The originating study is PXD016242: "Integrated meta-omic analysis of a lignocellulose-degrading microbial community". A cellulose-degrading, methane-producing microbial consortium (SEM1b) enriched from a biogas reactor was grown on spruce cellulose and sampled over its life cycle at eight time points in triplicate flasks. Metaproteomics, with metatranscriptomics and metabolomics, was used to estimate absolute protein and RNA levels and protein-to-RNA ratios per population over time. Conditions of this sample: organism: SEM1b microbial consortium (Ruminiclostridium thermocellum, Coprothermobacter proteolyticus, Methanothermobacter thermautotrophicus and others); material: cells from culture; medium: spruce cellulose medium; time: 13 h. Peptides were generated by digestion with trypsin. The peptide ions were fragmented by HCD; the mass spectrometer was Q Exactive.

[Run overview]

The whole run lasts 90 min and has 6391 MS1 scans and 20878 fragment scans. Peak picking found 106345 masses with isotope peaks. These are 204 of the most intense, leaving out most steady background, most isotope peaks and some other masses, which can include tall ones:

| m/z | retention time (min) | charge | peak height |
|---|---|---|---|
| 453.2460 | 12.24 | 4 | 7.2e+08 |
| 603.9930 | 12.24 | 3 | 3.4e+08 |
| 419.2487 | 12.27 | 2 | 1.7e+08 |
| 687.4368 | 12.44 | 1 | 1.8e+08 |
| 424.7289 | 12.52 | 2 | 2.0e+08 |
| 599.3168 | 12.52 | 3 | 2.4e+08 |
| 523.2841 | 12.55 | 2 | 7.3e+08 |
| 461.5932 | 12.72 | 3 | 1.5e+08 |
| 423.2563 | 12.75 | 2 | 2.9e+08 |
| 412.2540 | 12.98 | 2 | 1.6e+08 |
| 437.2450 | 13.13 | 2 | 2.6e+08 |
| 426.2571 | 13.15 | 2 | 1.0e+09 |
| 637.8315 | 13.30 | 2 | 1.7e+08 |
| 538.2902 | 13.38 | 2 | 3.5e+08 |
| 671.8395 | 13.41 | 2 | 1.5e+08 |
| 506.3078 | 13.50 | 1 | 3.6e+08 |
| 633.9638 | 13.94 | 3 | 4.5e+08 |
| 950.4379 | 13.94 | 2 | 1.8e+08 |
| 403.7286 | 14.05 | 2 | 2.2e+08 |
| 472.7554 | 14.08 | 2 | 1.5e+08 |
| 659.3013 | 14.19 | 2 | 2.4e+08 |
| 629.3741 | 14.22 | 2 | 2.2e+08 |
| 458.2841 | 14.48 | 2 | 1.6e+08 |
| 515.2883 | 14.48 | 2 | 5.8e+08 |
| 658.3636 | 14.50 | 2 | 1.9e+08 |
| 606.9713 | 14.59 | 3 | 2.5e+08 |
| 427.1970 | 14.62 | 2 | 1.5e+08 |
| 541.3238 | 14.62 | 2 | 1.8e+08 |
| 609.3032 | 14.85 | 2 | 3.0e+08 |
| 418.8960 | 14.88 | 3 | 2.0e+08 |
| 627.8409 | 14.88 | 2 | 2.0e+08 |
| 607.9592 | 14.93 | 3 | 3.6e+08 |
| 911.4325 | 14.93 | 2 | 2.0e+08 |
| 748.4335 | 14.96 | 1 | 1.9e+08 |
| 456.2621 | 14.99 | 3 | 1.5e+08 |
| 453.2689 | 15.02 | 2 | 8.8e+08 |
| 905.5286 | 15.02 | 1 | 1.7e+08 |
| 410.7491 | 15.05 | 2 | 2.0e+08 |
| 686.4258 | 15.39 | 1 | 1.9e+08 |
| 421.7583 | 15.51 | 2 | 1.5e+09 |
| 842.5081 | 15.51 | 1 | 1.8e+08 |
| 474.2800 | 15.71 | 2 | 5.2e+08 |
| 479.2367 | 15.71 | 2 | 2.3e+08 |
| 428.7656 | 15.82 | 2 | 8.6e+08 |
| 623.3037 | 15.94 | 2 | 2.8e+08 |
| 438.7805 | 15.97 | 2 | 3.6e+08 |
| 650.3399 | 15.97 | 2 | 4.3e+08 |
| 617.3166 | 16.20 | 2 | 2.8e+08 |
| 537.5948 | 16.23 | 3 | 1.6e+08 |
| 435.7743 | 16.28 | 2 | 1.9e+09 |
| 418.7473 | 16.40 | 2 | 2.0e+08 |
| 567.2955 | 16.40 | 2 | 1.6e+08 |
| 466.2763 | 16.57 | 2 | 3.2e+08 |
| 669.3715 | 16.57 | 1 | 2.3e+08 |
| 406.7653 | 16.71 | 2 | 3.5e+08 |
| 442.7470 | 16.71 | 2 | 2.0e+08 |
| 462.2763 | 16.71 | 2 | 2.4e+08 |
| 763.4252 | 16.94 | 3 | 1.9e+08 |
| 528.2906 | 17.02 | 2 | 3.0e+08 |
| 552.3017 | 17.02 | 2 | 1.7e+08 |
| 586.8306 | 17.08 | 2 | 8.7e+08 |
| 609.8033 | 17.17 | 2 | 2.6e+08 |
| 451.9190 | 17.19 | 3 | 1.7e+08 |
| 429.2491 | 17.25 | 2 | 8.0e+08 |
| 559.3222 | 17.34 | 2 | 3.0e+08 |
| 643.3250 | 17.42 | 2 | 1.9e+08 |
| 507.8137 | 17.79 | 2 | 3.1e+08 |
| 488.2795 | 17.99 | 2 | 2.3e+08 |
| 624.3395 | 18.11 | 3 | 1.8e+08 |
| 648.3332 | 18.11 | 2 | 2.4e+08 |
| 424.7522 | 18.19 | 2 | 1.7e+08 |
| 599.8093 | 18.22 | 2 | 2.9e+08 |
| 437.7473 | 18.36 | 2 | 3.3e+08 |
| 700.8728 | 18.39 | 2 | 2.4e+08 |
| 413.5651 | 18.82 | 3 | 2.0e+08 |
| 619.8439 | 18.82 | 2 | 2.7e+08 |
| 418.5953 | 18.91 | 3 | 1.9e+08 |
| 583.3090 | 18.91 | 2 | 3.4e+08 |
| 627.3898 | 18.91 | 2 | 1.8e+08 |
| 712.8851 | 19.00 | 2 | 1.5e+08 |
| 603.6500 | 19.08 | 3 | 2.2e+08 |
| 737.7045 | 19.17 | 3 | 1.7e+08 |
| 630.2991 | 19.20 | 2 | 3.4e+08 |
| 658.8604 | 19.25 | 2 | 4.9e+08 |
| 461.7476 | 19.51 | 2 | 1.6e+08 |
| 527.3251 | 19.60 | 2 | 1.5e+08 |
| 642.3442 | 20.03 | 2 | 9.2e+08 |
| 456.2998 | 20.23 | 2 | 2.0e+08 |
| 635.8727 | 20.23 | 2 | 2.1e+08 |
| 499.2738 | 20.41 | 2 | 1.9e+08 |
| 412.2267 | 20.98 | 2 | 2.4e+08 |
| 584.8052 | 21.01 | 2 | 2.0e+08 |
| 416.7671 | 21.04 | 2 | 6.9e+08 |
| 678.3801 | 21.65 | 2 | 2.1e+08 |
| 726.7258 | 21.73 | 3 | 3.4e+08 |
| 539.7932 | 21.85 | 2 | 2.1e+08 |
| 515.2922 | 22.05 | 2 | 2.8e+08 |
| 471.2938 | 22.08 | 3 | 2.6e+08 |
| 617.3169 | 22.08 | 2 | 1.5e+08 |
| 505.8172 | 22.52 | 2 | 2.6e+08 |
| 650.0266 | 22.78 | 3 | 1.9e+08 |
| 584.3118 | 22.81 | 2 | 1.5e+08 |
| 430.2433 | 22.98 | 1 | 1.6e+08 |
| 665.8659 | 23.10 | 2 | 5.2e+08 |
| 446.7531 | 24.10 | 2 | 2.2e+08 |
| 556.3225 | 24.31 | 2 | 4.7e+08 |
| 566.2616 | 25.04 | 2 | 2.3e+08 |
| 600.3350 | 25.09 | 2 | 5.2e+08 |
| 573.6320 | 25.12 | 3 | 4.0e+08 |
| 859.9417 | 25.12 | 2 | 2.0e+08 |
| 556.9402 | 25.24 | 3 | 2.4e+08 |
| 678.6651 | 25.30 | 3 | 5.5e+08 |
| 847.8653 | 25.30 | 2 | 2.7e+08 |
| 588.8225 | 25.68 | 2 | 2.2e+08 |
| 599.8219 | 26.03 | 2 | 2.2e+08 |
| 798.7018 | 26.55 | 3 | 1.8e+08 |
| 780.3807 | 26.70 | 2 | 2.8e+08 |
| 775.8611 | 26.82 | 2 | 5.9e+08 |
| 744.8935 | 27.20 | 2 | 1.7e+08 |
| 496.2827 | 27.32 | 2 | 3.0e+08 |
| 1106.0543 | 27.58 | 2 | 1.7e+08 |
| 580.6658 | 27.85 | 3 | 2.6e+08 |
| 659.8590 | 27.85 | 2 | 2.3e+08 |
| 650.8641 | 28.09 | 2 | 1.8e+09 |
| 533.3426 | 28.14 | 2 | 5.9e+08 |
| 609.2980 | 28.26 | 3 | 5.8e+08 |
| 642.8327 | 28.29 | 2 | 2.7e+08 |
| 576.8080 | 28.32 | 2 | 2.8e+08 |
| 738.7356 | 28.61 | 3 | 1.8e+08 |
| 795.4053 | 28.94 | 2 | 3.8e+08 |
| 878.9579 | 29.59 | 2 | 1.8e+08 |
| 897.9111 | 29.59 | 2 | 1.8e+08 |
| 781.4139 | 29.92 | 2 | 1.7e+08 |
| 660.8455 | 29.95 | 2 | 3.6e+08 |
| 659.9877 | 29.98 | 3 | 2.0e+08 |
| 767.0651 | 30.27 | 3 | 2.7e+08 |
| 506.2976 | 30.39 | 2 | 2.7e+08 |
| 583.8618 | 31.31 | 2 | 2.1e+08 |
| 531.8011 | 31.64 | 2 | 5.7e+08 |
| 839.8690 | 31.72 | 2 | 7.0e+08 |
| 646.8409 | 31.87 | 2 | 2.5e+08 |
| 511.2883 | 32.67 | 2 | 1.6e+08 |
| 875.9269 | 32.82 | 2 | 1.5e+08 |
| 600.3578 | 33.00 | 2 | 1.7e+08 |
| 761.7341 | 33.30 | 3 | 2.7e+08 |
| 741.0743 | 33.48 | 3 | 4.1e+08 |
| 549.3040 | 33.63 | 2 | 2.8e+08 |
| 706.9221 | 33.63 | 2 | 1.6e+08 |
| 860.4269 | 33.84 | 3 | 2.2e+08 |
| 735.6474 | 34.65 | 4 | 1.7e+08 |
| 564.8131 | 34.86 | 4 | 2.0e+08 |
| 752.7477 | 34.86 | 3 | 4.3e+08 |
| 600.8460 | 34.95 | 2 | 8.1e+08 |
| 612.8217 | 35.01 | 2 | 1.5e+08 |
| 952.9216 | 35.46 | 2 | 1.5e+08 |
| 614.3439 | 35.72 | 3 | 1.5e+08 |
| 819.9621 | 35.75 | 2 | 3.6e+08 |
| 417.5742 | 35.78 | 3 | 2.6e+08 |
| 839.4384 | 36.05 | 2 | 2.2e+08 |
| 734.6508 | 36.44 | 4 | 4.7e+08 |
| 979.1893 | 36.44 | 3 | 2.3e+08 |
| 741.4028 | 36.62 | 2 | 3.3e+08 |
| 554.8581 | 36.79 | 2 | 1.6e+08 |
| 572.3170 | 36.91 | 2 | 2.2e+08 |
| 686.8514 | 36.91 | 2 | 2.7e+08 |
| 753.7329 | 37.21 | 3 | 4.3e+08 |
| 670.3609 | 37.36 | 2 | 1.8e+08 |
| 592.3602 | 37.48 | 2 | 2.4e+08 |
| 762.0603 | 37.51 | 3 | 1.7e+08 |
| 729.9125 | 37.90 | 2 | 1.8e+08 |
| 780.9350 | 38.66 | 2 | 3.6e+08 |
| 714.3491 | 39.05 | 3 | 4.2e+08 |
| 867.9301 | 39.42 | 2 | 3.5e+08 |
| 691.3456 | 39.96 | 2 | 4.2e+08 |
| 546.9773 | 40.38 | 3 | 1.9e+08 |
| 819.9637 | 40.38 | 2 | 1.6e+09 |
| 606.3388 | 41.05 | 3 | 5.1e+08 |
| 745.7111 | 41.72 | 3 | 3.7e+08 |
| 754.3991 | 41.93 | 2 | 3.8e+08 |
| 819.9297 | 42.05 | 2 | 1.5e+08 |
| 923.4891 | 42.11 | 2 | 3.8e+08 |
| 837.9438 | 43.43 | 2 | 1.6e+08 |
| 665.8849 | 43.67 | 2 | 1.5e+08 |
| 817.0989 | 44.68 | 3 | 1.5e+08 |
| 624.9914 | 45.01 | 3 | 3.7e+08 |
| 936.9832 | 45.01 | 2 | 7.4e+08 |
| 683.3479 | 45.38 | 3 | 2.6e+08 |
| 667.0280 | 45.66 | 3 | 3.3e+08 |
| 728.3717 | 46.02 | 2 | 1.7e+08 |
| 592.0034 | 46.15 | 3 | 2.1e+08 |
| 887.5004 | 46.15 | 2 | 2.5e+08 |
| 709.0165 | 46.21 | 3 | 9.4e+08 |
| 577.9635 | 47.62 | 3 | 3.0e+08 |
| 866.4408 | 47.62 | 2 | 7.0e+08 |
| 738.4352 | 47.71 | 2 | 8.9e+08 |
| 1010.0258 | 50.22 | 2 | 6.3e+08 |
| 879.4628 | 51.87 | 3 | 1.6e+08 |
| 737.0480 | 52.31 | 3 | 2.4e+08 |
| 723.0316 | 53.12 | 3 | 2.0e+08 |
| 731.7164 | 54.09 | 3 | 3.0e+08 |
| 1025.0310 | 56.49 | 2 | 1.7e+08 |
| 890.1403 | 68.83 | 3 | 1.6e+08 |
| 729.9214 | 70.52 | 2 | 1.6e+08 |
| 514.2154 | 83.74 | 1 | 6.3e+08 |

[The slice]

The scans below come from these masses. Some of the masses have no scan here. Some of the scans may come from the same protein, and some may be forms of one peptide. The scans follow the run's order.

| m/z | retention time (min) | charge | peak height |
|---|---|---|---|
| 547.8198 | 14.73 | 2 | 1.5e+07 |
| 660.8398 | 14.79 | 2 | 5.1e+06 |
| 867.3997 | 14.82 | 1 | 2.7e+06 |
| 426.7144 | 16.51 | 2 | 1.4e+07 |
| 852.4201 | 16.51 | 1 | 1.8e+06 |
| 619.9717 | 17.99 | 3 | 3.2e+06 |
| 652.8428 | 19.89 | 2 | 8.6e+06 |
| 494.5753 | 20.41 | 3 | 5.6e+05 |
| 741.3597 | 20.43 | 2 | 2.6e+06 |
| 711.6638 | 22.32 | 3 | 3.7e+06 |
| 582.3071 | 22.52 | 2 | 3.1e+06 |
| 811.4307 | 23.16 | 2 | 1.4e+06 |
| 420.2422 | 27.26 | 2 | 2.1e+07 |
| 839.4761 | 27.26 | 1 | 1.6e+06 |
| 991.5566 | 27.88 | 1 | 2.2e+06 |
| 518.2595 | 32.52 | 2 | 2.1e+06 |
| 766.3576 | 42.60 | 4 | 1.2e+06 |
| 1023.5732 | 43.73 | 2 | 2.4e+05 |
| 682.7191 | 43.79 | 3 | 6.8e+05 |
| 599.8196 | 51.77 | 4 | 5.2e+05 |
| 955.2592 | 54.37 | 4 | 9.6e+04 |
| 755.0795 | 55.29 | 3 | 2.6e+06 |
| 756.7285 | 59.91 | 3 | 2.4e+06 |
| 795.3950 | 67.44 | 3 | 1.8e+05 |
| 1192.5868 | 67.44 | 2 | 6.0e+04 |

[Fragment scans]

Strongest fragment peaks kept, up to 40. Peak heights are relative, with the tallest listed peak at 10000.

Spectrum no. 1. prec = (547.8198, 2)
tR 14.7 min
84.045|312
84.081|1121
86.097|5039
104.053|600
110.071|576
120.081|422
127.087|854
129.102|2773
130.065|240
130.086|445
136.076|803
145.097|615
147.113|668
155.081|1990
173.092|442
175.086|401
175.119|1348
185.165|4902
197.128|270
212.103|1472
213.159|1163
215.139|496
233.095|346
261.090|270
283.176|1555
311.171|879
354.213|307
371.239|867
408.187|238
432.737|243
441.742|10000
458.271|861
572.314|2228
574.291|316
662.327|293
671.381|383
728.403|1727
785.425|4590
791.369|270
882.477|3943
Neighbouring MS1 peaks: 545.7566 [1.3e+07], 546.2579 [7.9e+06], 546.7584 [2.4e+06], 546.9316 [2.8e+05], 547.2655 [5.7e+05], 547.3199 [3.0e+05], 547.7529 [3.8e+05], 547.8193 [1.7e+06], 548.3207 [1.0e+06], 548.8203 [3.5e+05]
Assignments: 86.097 is imm. L/I, 127.087 is internal PG-CO, 155.081 is internal PG, 175.119 is y1, 185.165 is a2, 197.128 is internal PV, 212.103 is internal PGG, 213.159 is b2, 311.171 is internal PGGV, 354.213 is y3-NH3, 371.239 is y3, 432.737 is y9-H2O^2, 441.742 is y9^2, 458.271 is y4, 572.314 is y5, 671.381 is y6, 728.403 is y7, 785.425 is y8, 882.477 is y9
Possible peptides: {"VIPGGVNSPVR": 0.99}
Source protein: Glutamate-1-semialdehyde 2,1-aminomutase (hemL, A3DIF3, Acetivibrio thermocellus)

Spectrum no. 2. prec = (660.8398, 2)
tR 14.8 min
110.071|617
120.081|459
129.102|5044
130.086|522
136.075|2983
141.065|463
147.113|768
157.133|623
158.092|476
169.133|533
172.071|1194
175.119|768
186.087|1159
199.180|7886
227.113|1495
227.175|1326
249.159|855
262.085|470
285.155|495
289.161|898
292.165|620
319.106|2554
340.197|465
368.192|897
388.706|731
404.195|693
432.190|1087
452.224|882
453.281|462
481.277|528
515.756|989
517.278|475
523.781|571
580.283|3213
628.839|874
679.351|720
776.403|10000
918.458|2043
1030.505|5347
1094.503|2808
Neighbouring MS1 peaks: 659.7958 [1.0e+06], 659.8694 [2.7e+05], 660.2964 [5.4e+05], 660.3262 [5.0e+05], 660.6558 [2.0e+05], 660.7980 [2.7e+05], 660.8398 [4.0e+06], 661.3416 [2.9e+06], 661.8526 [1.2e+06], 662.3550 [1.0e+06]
Assignments: 136.075 is imm. Y, 158.092 is y1-NH3, 172.071 is internal GGG, 175.119 is y1, 199.180 is a2, 227.175 is b2, 262.085 is internal GGM[Oxidation], 285.155 is internal IGGG, 289.161 is y3, 319.106 is internal GGGM[Oxidation], 388.706 is y8^2, 452.224 is y4, 481.277 is b6-CH4SO, 580.283 is y6, 628.839 is parent-CH4SO^2, 679.351 is y7, 776.403 is y8, 1030.505 is y12-CH4SO, 1094.503 is y12
Possible peptides: {"IIGGGM[Oxidation]PVGAYGGR": 0.99}
Source protein: Glutamate-1-semialdehyde 2,1-aminomutase (hemL, A3DIF3, Acetivibrio thermocellus)

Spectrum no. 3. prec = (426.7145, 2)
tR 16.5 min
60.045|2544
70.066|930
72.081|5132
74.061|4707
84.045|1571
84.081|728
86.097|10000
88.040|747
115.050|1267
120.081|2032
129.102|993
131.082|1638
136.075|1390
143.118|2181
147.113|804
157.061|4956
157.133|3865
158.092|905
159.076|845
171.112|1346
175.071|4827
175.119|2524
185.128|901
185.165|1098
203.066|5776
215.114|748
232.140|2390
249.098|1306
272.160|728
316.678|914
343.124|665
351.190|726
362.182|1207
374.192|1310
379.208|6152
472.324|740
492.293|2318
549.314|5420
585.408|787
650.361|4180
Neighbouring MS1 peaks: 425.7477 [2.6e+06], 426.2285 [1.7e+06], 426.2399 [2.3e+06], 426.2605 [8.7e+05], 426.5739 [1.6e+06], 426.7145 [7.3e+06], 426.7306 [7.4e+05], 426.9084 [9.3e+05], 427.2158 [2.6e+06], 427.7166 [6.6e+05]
Assignments: 60.045 is a1, 74.061 is imm. T, 86.097 is imm. L/I, 88.040 is imm. D, 120.081 is imm. F, 131.082 is internal TG-CO, 143.118 is internal GL-CO, 158.092 is y1-NH3, 159.076 is internal TG, 171.112 is internal GL, 175.071 is a2, 175.119 is y1, 203.066 is b2, 215.114 is y2-NH3, 232.140 is y2, 272.160 is internal TGL, 316.678 is y6-H2O^2, 343.124 is b4-H2O, 362.182 is y3-NH3, 374.192 is y7-H2O^2, 379.208 is y3, 492.293 is y4, 549.314 is y5, 650.361 is y6
Possible peptides: {"SDTGLFGR": 0.99}
Source protein: Glutamate-1-semialdehyde 2,1-aminomutase (hemL, A3DIF3, Acetivibrio thermocellus)

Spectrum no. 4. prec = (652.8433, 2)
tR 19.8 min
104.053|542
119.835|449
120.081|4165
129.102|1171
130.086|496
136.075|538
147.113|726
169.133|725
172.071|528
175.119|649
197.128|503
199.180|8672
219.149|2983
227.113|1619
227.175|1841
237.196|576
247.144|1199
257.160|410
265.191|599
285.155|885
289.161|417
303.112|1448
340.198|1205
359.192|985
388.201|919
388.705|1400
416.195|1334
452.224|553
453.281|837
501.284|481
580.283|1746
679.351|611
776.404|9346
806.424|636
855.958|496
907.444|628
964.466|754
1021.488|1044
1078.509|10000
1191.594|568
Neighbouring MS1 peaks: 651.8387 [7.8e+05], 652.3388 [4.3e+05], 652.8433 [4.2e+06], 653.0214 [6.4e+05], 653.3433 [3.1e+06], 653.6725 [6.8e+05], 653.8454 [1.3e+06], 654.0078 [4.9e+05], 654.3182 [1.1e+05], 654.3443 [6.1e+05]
Compared with scan 2, this peptide measures about 15.99 Da lighter. Shared peaks include that scan's b2, y1, y3, y4, y6, y7, y8 and y8^2. Shifted by that mass: that scan's y12 to 1078.509.
Assignments: 104.053 is imm. M, 136.075 is imm. Y, 169.133 is internal PV-CO, 172.071 is internal GGG, 175.119 is y1, 197.128 is internal PV, 199.180 is a2, 227.175 is b2, 285.155 is internal IGGG, 289.161 is y3, 303.112 is internal GGGM, 388.705 is y8^2, 452.224 is y4, 580.283 is y6, 679.351 is y7, 776.404 is y8, 907.444 is y9, 964.466 is y10, 1021.488 is y11, 1078.509 is y12, 1191.594 is y13
Possible peptides: {"IIGGGMPVGAYGGR": 0.99}
Source protein: Glutamate-1-semialdehyde 2,1-aminomutase (hemL, A3DIF3, Acetivibrio thermocellus)

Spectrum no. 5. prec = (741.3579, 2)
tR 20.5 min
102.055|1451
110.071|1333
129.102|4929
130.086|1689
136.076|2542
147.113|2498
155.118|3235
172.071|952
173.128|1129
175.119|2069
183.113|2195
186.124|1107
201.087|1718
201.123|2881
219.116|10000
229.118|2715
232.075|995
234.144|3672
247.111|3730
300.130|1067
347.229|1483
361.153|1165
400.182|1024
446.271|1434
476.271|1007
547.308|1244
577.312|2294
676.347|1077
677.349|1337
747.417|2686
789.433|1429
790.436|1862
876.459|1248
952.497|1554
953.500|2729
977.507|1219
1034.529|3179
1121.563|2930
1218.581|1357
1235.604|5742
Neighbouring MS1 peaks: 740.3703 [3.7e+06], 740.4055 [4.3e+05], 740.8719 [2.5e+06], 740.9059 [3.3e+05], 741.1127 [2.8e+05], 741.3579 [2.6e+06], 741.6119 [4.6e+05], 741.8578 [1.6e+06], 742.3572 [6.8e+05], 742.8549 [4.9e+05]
Assignments: 102.055 is imm. E, 175.119 is y1, 183.113 is b2-CH4SO, 201.087 is internal EA, 219.116 is a2, 247.111 is b2, 361.153 is b3, 446.271 is y4, 577.312 is y5, 747.417 is y7, 876.459 is y8, 977.507 is y9, 1034.529 is y10, 1121.563 is y11, 1218.581 is y12-NH3, 1235.604 is y12
Possible peptides: {"M[Oxidation]VNSGTEAVMSAIR": 0.99}
Source protein: Glutamate-1-semialdehyde 2,1-aminomutase (hemL, A3DIF3, Acetivibrio thermocellus)

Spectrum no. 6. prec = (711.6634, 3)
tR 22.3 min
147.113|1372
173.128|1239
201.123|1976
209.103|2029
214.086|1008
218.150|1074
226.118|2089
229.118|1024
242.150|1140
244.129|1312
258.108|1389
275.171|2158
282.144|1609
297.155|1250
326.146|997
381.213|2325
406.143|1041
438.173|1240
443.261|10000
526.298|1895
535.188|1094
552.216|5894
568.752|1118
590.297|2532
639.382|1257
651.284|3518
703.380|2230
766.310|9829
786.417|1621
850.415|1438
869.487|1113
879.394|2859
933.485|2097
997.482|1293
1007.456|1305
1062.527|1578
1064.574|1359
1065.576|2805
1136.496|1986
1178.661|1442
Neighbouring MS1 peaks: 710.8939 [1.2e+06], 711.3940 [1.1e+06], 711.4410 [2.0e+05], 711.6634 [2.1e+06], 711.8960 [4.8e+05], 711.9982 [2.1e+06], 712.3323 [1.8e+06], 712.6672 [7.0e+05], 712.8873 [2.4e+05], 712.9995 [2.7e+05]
Assignments: none
Possible peptides: not identified

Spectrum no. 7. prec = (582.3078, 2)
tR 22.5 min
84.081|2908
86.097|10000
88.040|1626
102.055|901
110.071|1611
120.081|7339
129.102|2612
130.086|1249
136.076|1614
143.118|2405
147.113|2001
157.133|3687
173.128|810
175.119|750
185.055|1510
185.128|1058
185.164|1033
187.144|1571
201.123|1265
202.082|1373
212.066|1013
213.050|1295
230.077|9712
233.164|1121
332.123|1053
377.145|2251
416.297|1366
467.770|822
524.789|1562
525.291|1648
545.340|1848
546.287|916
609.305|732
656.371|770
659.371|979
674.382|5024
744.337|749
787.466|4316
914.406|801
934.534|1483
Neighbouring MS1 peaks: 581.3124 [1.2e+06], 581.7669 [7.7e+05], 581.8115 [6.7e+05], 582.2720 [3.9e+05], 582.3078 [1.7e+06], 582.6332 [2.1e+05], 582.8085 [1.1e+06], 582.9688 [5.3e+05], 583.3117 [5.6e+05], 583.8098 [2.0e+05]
Assignments: 84.081 is imm. K-NH3, 86.097 is imm. L/I, 88.040 is a1, 102.055 is imm. E, 120.081 is imm. F, 129.102 is y1-H2O, 130.086 is y1-NH3, 147.113 is y1, 202.082 is a2, 212.066 is b2-H2O, 213.050 is b2-NH3, 230.077 is b2, 377.145 is b3, 416.297 is y3, 467.770 is y7^2, 524.789 is y8^2, 525.291 is y8^2 M+1, 545.340 is y4, 656.371 is y5-H2O, 674.382 is y5, 787.466 is y6, 934.534 is y7
Possible peptides: {"DNFLEELRK": 0.99}
Source protein: Glutamate-1-semialdehyde 2,1-aminomutase (hemL, A3DIF3, Acetivibrio thermocellus)

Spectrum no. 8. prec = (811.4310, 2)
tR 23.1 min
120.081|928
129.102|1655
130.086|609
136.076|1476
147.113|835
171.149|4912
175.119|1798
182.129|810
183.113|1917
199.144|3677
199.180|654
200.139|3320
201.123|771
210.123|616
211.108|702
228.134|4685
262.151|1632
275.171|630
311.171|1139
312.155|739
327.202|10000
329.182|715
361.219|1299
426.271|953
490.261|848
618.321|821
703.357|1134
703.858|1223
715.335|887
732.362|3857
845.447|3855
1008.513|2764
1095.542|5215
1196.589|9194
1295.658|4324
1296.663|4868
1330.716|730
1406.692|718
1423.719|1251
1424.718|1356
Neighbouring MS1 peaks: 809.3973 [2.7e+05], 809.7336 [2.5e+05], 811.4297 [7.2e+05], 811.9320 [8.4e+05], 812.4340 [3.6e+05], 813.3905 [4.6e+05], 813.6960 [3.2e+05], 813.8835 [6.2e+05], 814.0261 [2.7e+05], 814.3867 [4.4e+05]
Assignments: 136.076 is imm. Y, 171.149 is a2, 175.119 is y1, 183.113 is internal VT-H2O, 199.144 is b2, 200.139 is internal VQ-CO, 201.123 is internal VT, 228.134 is internal VQ, 262.151 is y2, 311.171 is internal QVT-H2O, 327.202 is b3, 329.182 is internal QVT, 361.219 is y3, 426.271 is b4, 490.261 is y4, 618.321 is y5, 703.357 is y12-H2O^2, 703.858 is y12-H2O^2 M+1, 715.335 is y6-NH3, 732.362 is y6, 845.447 is y7, 1008.513 is y8, 1095.542 is y9, 1196.589 is y10, 1295.658 is y11, 1296.663 is y11 M+1, 1406.692 is y12-NH3, 1423.719 is y12, 1424.718 is y12 M+1
Possible peptides: {"VVQVTSYINQEVSR": 0.99}
Source protein: TldD protein (tldD, B5Y9Y2, Coprothermobacter proteolyticus)

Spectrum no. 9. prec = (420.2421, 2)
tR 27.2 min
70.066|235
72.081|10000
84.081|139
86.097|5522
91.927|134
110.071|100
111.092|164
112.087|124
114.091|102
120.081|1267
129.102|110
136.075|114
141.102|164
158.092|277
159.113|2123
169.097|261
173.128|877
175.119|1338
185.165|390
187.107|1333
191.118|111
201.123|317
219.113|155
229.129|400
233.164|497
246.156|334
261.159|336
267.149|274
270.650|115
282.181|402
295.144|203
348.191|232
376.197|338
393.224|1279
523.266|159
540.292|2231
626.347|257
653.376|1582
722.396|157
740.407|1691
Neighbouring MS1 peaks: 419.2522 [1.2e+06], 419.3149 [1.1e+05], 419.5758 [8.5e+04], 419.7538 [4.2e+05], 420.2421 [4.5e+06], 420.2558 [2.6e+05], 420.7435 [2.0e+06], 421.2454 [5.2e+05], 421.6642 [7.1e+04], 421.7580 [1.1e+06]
Assignments: 72.081 is imm. V, 86.097 is imm. L/I, 112.087 is imm. R-NH3, 120.081 is imm. F, 158.092 is y1-NH3, 159.113 is a2, 169.097 is b2-H2O, 173.128 is internal SL-CO, 175.119 is y1, 187.107 is b2, 191.118 is internal FA-CO, 201.123 is internal SL, 219.113 is internal FA, 229.129 is y2-NH3, 233.164 is internal LF-CO, 246.156 is y2, 261.159 is internal LF, 267.149 is internal FF-CO, 270.650 is y4^2, 282.181 is b3-H2O, 295.144 is internal FF, 348.191 is internal SLF, 376.197 is y3-NH3, 393.224 is y3, 523.266 is y4-NH3, 540.292 is y4, 653.376 is y5, 722.396 is y6-H2O, 740.407 is y6
Possible peptides: {"VSLFFAR": 0.99}
Source protein: Glutamate-1-semialdehyde 2,1-aminomutase (hemL, A3DIF3, Acetivibrio thermocellus)

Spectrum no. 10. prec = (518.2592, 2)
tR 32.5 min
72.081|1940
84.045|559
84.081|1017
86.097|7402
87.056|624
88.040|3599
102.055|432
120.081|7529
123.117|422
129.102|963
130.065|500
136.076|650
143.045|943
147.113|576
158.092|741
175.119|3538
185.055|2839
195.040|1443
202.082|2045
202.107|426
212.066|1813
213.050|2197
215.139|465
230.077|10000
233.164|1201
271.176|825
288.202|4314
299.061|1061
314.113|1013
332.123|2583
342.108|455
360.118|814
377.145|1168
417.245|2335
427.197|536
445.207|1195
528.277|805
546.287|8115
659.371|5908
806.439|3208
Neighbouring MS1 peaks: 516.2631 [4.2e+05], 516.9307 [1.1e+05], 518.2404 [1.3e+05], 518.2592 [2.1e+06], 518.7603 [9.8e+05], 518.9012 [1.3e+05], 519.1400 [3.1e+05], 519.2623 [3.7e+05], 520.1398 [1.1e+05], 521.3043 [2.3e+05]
Compared with scan 7, the neutral mass is about 128.10 Da lighter. Recurring here: scan 7's b2 and b3. Shifted by that mass: scan 7's y3 to 288.202 (y2 here), y4 to 417.245 (y3 here), y5 to 546.287 (y4 here), y6 to 659.371 (y5 here), y7 to 806.439 (y6 here).
Assignments: 84.045 is imm. E-H2O, 86.097 is imm. L/I, 87.056 is imm. N, 88.040 is a1, 102.055 is imm. E, 120.081 is imm. F, 158.092 is y1-NH3, 175.119 is y1, 202.082 is a2, 212.066 is b2-H2O, 213.050 is b2-NH3, 230.077 is b2, 271.176 is y2-NH3, 288.202 is y2, 360.118 is b3-NH3, 377.145 is b3, 417.245 is y3, 528.277 is y4-H2O, 546.287 is y4, 659.371 is y5, 806.439 is y6
Possible peptides: {"DNFLEELR": 0.99}
Source protein: Glutamate-1-semialdehyde 2,1-aminomutase (hemL, A3DIF3, Acetivibrio thermocellus)

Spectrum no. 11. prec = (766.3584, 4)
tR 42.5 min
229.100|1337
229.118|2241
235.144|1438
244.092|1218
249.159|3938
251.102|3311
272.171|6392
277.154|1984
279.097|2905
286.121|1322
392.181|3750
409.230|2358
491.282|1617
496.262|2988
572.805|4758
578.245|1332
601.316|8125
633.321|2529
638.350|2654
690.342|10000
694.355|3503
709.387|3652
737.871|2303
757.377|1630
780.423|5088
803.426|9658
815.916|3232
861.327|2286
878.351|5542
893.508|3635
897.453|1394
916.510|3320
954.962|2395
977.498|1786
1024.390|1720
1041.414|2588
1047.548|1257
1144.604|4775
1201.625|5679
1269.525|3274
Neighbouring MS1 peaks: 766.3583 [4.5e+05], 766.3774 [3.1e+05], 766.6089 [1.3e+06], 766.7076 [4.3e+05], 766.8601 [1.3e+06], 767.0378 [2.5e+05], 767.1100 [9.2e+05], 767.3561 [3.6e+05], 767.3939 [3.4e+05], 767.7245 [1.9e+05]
Assignments: 229.100 is internal PM, 229.118 is internal ID, 244.092 is internal NE, 249.159 is a2, 251.102 is internal YD-CO, 272.171 is y2, 277.154 is b2, 279.097 is internal YD, 286.121 is internal GPM, 392.181 is b3, 409.230 is y3, 496.262 is y4, 572.805 is y10^2, 578.245 is b5, 601.316 is y11^2, 633.321 is y5, 690.342 is y6, 694.355 is y12^2, 737.871 is y13^2, 757.377 is y14-H2O^2, 803.426 is y7, 815.916 is y15^2, 861.327 is b8-NH3, 878.351 is b8, 897.453 is y16^2, 916.510 is y8, 954.962 is y17^2, 1024.390 is b9-NH3, 1041.414 is b9, 1047.548 is y9, 1144.604 is y10, 1201.625 is y11, 1269.525 is b11
Possible peptides: {"IYDADGNEYIDYVGSWGPMILGHSHPR": 0.99}
Source protein: Glutamate-1-semialdehyde 2,1-aminomutase (hemL, A3DIF3, Acetivibrio thermocellus)

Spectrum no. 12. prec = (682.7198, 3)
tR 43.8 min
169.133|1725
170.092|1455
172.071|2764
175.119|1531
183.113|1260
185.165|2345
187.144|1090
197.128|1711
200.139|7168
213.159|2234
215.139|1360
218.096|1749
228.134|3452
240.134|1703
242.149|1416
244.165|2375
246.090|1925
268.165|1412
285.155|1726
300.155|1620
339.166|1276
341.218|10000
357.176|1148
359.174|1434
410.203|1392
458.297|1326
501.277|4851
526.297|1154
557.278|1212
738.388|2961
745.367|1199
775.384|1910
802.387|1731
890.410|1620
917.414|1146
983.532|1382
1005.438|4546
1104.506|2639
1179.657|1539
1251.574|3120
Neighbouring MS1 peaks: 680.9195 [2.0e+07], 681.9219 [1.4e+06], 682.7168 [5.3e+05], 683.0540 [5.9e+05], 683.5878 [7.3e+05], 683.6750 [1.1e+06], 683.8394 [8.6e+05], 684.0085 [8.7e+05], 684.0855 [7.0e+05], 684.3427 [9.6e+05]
Assignments: 172.071 is b2, 242.149 is internal AAV, 244.165 is y2, 268.165 is internal PVA, 285.155 is b3, 339.166 is b4-NH3, 341.218 is y3, 410.203 is b5-NH3, 526.297 is b6, 983.532 is y10, 1179.657 is y12
Possible peptides: {"GNIAAVIVEPVAANMGVVPPK": 0.90}
Source protein: Glutamate-1-semialdehyde 2,1-aminomutase (hemL, A3DIF3, Acetivibrio thermocellus)

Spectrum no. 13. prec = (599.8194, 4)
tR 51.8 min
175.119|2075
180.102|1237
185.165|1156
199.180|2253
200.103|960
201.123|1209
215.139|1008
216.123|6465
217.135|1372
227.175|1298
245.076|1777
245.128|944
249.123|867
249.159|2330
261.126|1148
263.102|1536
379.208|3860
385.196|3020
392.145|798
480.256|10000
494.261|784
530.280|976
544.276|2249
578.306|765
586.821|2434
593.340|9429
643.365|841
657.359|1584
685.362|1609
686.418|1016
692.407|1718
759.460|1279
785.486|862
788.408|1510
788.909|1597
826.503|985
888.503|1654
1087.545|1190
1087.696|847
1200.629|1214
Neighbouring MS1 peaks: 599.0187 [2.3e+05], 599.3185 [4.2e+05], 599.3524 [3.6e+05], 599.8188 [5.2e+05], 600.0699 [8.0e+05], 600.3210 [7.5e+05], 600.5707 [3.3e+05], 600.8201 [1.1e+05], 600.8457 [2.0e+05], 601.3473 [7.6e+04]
Assignments: 175.119 is y1, 199.180 is internal LL-CO, 215.139 is internal IT, 227.175 is internal LL, 245.076 is internal DE, 263.102 is internal FD, 379.208 is y3, 392.145 is internal FDE, 480.256 is y4, 544.276 is b9^2, 593.340 is y5, 657.359 is b11^2, 692.407 is y6, 788.408 is b13^2, 788.909 is b13^2 M+1, 1087.545 is b9, 1200.629 is b10
Possible peptides: {"KLC[Carbamidomethyl]DKEEALLIFDEVITGFR": 0.90}
Source protein: Glutamate-1-semialdehyde 2,1-aminomutase (hemL, A3DIF3, Acetivibrio thermocellus)

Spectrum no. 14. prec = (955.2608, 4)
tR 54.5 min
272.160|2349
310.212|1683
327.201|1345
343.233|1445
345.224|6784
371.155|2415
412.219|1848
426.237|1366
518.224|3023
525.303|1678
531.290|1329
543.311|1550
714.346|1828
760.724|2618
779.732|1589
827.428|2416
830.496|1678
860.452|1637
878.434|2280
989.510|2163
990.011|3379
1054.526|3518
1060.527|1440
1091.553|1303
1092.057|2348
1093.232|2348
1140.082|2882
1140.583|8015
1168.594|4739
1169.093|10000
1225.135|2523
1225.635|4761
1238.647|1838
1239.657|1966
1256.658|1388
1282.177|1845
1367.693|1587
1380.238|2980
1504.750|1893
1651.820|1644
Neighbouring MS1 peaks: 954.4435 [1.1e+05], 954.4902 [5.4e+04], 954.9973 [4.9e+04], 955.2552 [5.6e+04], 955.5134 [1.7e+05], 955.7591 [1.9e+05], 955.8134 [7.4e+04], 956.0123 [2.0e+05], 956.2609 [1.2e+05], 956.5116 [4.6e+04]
Assignments: 272.160 is b3, 310.212 is internal PVI, 327.201 is internal GGVI, 345.224 is y3, 371.155 is internal PSGE, 518.224 is internal PSGEF, 525.303 is b6-H2O, 531.290 is y5, 543.311 is b6, 860.452 is y8, 989.510 is y19^2, 990.011 is y19^2 M+1, 1054.526 is y10, 1060.527 is b11, 1091.553 is y21^2, 1092.057 is y21^2 M+1, 1140.082 is y22^2, 1168.594 is y23^2, 1169.093 is y23^2 M+1, 1225.135 is y24^2, 1225.635 is y24^2 M+1, 1238.647 is y12, 1239.657 is y12 M+1, 1256.658 is b13, 1367.693 is y13, 1504.750 is y14, 1651.820 is y15
Possible peptides: {"LSAVTAPSGEFPVILGPGFGGVIFHEAIGHSLEADGIR": 0.90}
Source protein: TldD protein (tldD, B5Y9Y2, Coprothermobacter proteolyticus)

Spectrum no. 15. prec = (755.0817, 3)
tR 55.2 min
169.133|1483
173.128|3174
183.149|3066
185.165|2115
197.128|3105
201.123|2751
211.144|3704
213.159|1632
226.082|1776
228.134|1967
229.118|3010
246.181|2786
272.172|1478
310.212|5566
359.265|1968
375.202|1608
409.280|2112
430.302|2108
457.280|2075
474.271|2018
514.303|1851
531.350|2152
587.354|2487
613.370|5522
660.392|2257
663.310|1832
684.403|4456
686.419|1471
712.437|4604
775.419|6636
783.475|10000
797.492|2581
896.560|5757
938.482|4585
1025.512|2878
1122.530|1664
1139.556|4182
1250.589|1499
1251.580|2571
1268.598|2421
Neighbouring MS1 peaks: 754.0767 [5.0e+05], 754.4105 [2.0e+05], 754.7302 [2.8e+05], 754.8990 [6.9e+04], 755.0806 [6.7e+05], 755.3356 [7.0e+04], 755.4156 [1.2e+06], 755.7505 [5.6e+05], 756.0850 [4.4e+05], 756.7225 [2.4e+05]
Assignments: none
Possible peptides: unassigned

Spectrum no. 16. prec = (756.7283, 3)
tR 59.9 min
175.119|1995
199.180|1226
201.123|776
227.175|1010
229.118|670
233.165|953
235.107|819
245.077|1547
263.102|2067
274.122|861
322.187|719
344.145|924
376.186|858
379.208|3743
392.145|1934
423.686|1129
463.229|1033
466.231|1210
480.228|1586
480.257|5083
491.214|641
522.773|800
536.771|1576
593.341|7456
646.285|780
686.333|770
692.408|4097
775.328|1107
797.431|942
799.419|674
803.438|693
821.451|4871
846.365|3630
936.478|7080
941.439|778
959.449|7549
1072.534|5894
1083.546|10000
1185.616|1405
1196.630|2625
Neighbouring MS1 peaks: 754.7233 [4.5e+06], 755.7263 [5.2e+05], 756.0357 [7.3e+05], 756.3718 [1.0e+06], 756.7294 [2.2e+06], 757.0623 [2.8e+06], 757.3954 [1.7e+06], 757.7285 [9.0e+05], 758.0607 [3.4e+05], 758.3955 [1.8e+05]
Relative to scan 13, the neutral mass is about 128.09 Da lighter. Recurring here: that scan's y1, y3, y4, y5 and y6. Shifted by that mass, divided by the ion's charge: that scan's b9 to 959.449 (b8 here), b9^2 to 480.228 (b8^2 here), b10 to 1072.534 (b9 here).
Assignments: 175.119 is y1, 199.180 is internal LL-CO, 201.123 is internal EV-CO, 227.175 is internal LL, 229.118 is internal EV, 235.107 is internal FD-CO, 245.077 is internal DE, 263.102 is internal FD, 274.122 is b2, 322.187 is y2, 344.145 is internal DEV, 376.186 is internal IFD, 379.208 is y3, 392.145 is internal FDE, 423.686 is b7^2, 463.229 is y4-NH3, 480.228 is b8^2, 480.257 is y4, 491.214 is internal FDEV, 536.771 is b9^2, 593.341 is y5, 646.285 is b5, 692.408 is y6, 775.328 is b6, 803.438 is y7-H2O, 821.451 is y7, 846.365 is b7, 936.478 is y8, 941.439 is b8-H2O, 959.449 is b8, 1072.534 is b9, 1083.546 is y9, 1185.616 is b10, 1196.630 is y10
Possible peptides: {"LC[Carbamidomethyl]DKEEALLIFDEVITGFR": 0.99}
Source protein: Glutamate-1-semialdehyde 2,1-aminomutase (hemL, A3DIF3, Acetivibrio thermocellus)

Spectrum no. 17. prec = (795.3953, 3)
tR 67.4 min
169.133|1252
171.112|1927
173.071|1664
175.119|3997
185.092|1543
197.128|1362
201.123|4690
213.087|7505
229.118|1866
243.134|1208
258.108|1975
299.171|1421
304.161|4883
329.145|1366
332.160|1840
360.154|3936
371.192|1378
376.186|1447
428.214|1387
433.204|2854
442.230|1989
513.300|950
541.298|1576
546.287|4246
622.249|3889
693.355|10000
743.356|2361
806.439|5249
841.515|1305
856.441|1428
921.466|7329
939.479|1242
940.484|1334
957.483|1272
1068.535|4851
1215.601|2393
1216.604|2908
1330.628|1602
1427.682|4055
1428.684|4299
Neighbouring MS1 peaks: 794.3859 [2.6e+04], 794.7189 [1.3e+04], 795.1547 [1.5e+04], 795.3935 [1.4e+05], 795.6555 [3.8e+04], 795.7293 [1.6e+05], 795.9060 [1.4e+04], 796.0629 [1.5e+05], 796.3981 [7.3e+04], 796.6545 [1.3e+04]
Assignments: 171.112 is b2, 175.119 is y1, 185.092 is internal PD-CO, 201.123 is internal LS, 213.087 is internal PD, 229.118 is internal DI, 243.134 is internal EL, 258.108 is internal QE, 299.171 is b3, 304.161 is y2, 329.145 is internal AQE, 360.154 is internal PDF, 371.192 is internal QEL, 376.186 is internal FDI, 428.214 is b4, 433.204 is y3, 442.230 is internal AQEL, 513.300 is a5, 541.298 is b5, 546.287 is y4, 622.249 is internal PDFFD, 693.355 is y5, 743.356 is b7, 806.439 is y6, 856.441 is b8, 921.466 is y7, 939.479 is b9-H2O, 940.484 is b9-H2O M+1, 957.483 is b9, 1068.535 is y8, 1215.601 is y9, 1216.604 is y9 M+1, 1330.628 is y10, 1427.682 is y11, 1428.684 is y11 M+1
Possible peptides: {"VAQELSDITPDFFDIFIEER": 0.99}
Source protein: TldD protein (tldD, B5Y9Y2, Coprothermobacter proteolyticus)

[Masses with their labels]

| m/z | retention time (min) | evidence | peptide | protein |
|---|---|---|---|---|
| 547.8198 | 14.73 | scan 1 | VIPGGVNSPVR | hemL |
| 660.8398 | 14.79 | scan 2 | IIGGGM[Oxidation]PVGAYGGR | hemL |
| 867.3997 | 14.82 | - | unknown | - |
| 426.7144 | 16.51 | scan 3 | SDTGLFGR | hemL |
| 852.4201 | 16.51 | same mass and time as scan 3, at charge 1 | SDTGLFGR | hemL |
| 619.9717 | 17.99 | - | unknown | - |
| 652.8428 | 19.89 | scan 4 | IIGGGMPVGAYGGR | hemL |
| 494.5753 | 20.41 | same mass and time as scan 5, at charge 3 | M[Oxidation]VNSGTEAVMSAIR | hemL |
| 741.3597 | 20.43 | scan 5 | M[Oxidation]VNSGTEAVMSAIR | hemL |
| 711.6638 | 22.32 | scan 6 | unknown | - |
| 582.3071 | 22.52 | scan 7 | DNFLEELRK | hemL |
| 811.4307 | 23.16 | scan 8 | VVQVTSYINQEVSR | tldD |
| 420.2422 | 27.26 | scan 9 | VSLFFAR | hemL |
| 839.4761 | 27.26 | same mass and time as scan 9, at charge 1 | VSLFFAR | hemL |
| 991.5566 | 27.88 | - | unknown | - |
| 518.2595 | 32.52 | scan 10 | DNFLEELR | hemL |
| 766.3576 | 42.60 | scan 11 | IYDADGNEYIDYVGSWGPMILGHSHPR | hemL |
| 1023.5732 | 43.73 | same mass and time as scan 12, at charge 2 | GNIAAVIVEPVAANMGVVPPK | hemL |
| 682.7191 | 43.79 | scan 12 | GNIAAVIVEPVAANMGVVPPK | hemL |
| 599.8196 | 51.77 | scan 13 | KLC[Carbamidomethyl]DKEEALLIFDEVITGFR | hemL |
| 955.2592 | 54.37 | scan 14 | LSAVTAPSGEFPVILGPGFGGVIFHEAIGHSLEADGIR | tldD |
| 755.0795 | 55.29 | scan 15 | unknown | - |
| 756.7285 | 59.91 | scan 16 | LC[Carbamidomethyl]DKEEALLIFDEVITGFR | hemL |
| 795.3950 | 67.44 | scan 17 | VAQELSDITPDFFDIFIEER | tldD |
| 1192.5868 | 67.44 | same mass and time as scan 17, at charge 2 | VAQELSDITPDFFDIFIEER | tldD |

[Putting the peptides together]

- Scans 1, 2, 3, 4, 5, 7, 9, 10, 11, 12, 13 and 16: 11 peptides of Glutamate-1-semialdehyde 2,1-aminomutase (hemL, A3DIF3, Acetivibrio thermocellus). These scans cover residues 16-26, 46-72, 113-126, 198-246, 268-281, 371-378 and 416-422 of its 427 residues.
- Scans 8, 14 and 17: 3 peptides of TldD protein (tldD, B5Y9Y2, Coprothermobacter proteolyticus). These scans cover residues 10-29, 138-151 and 219-256 of its 461 residues.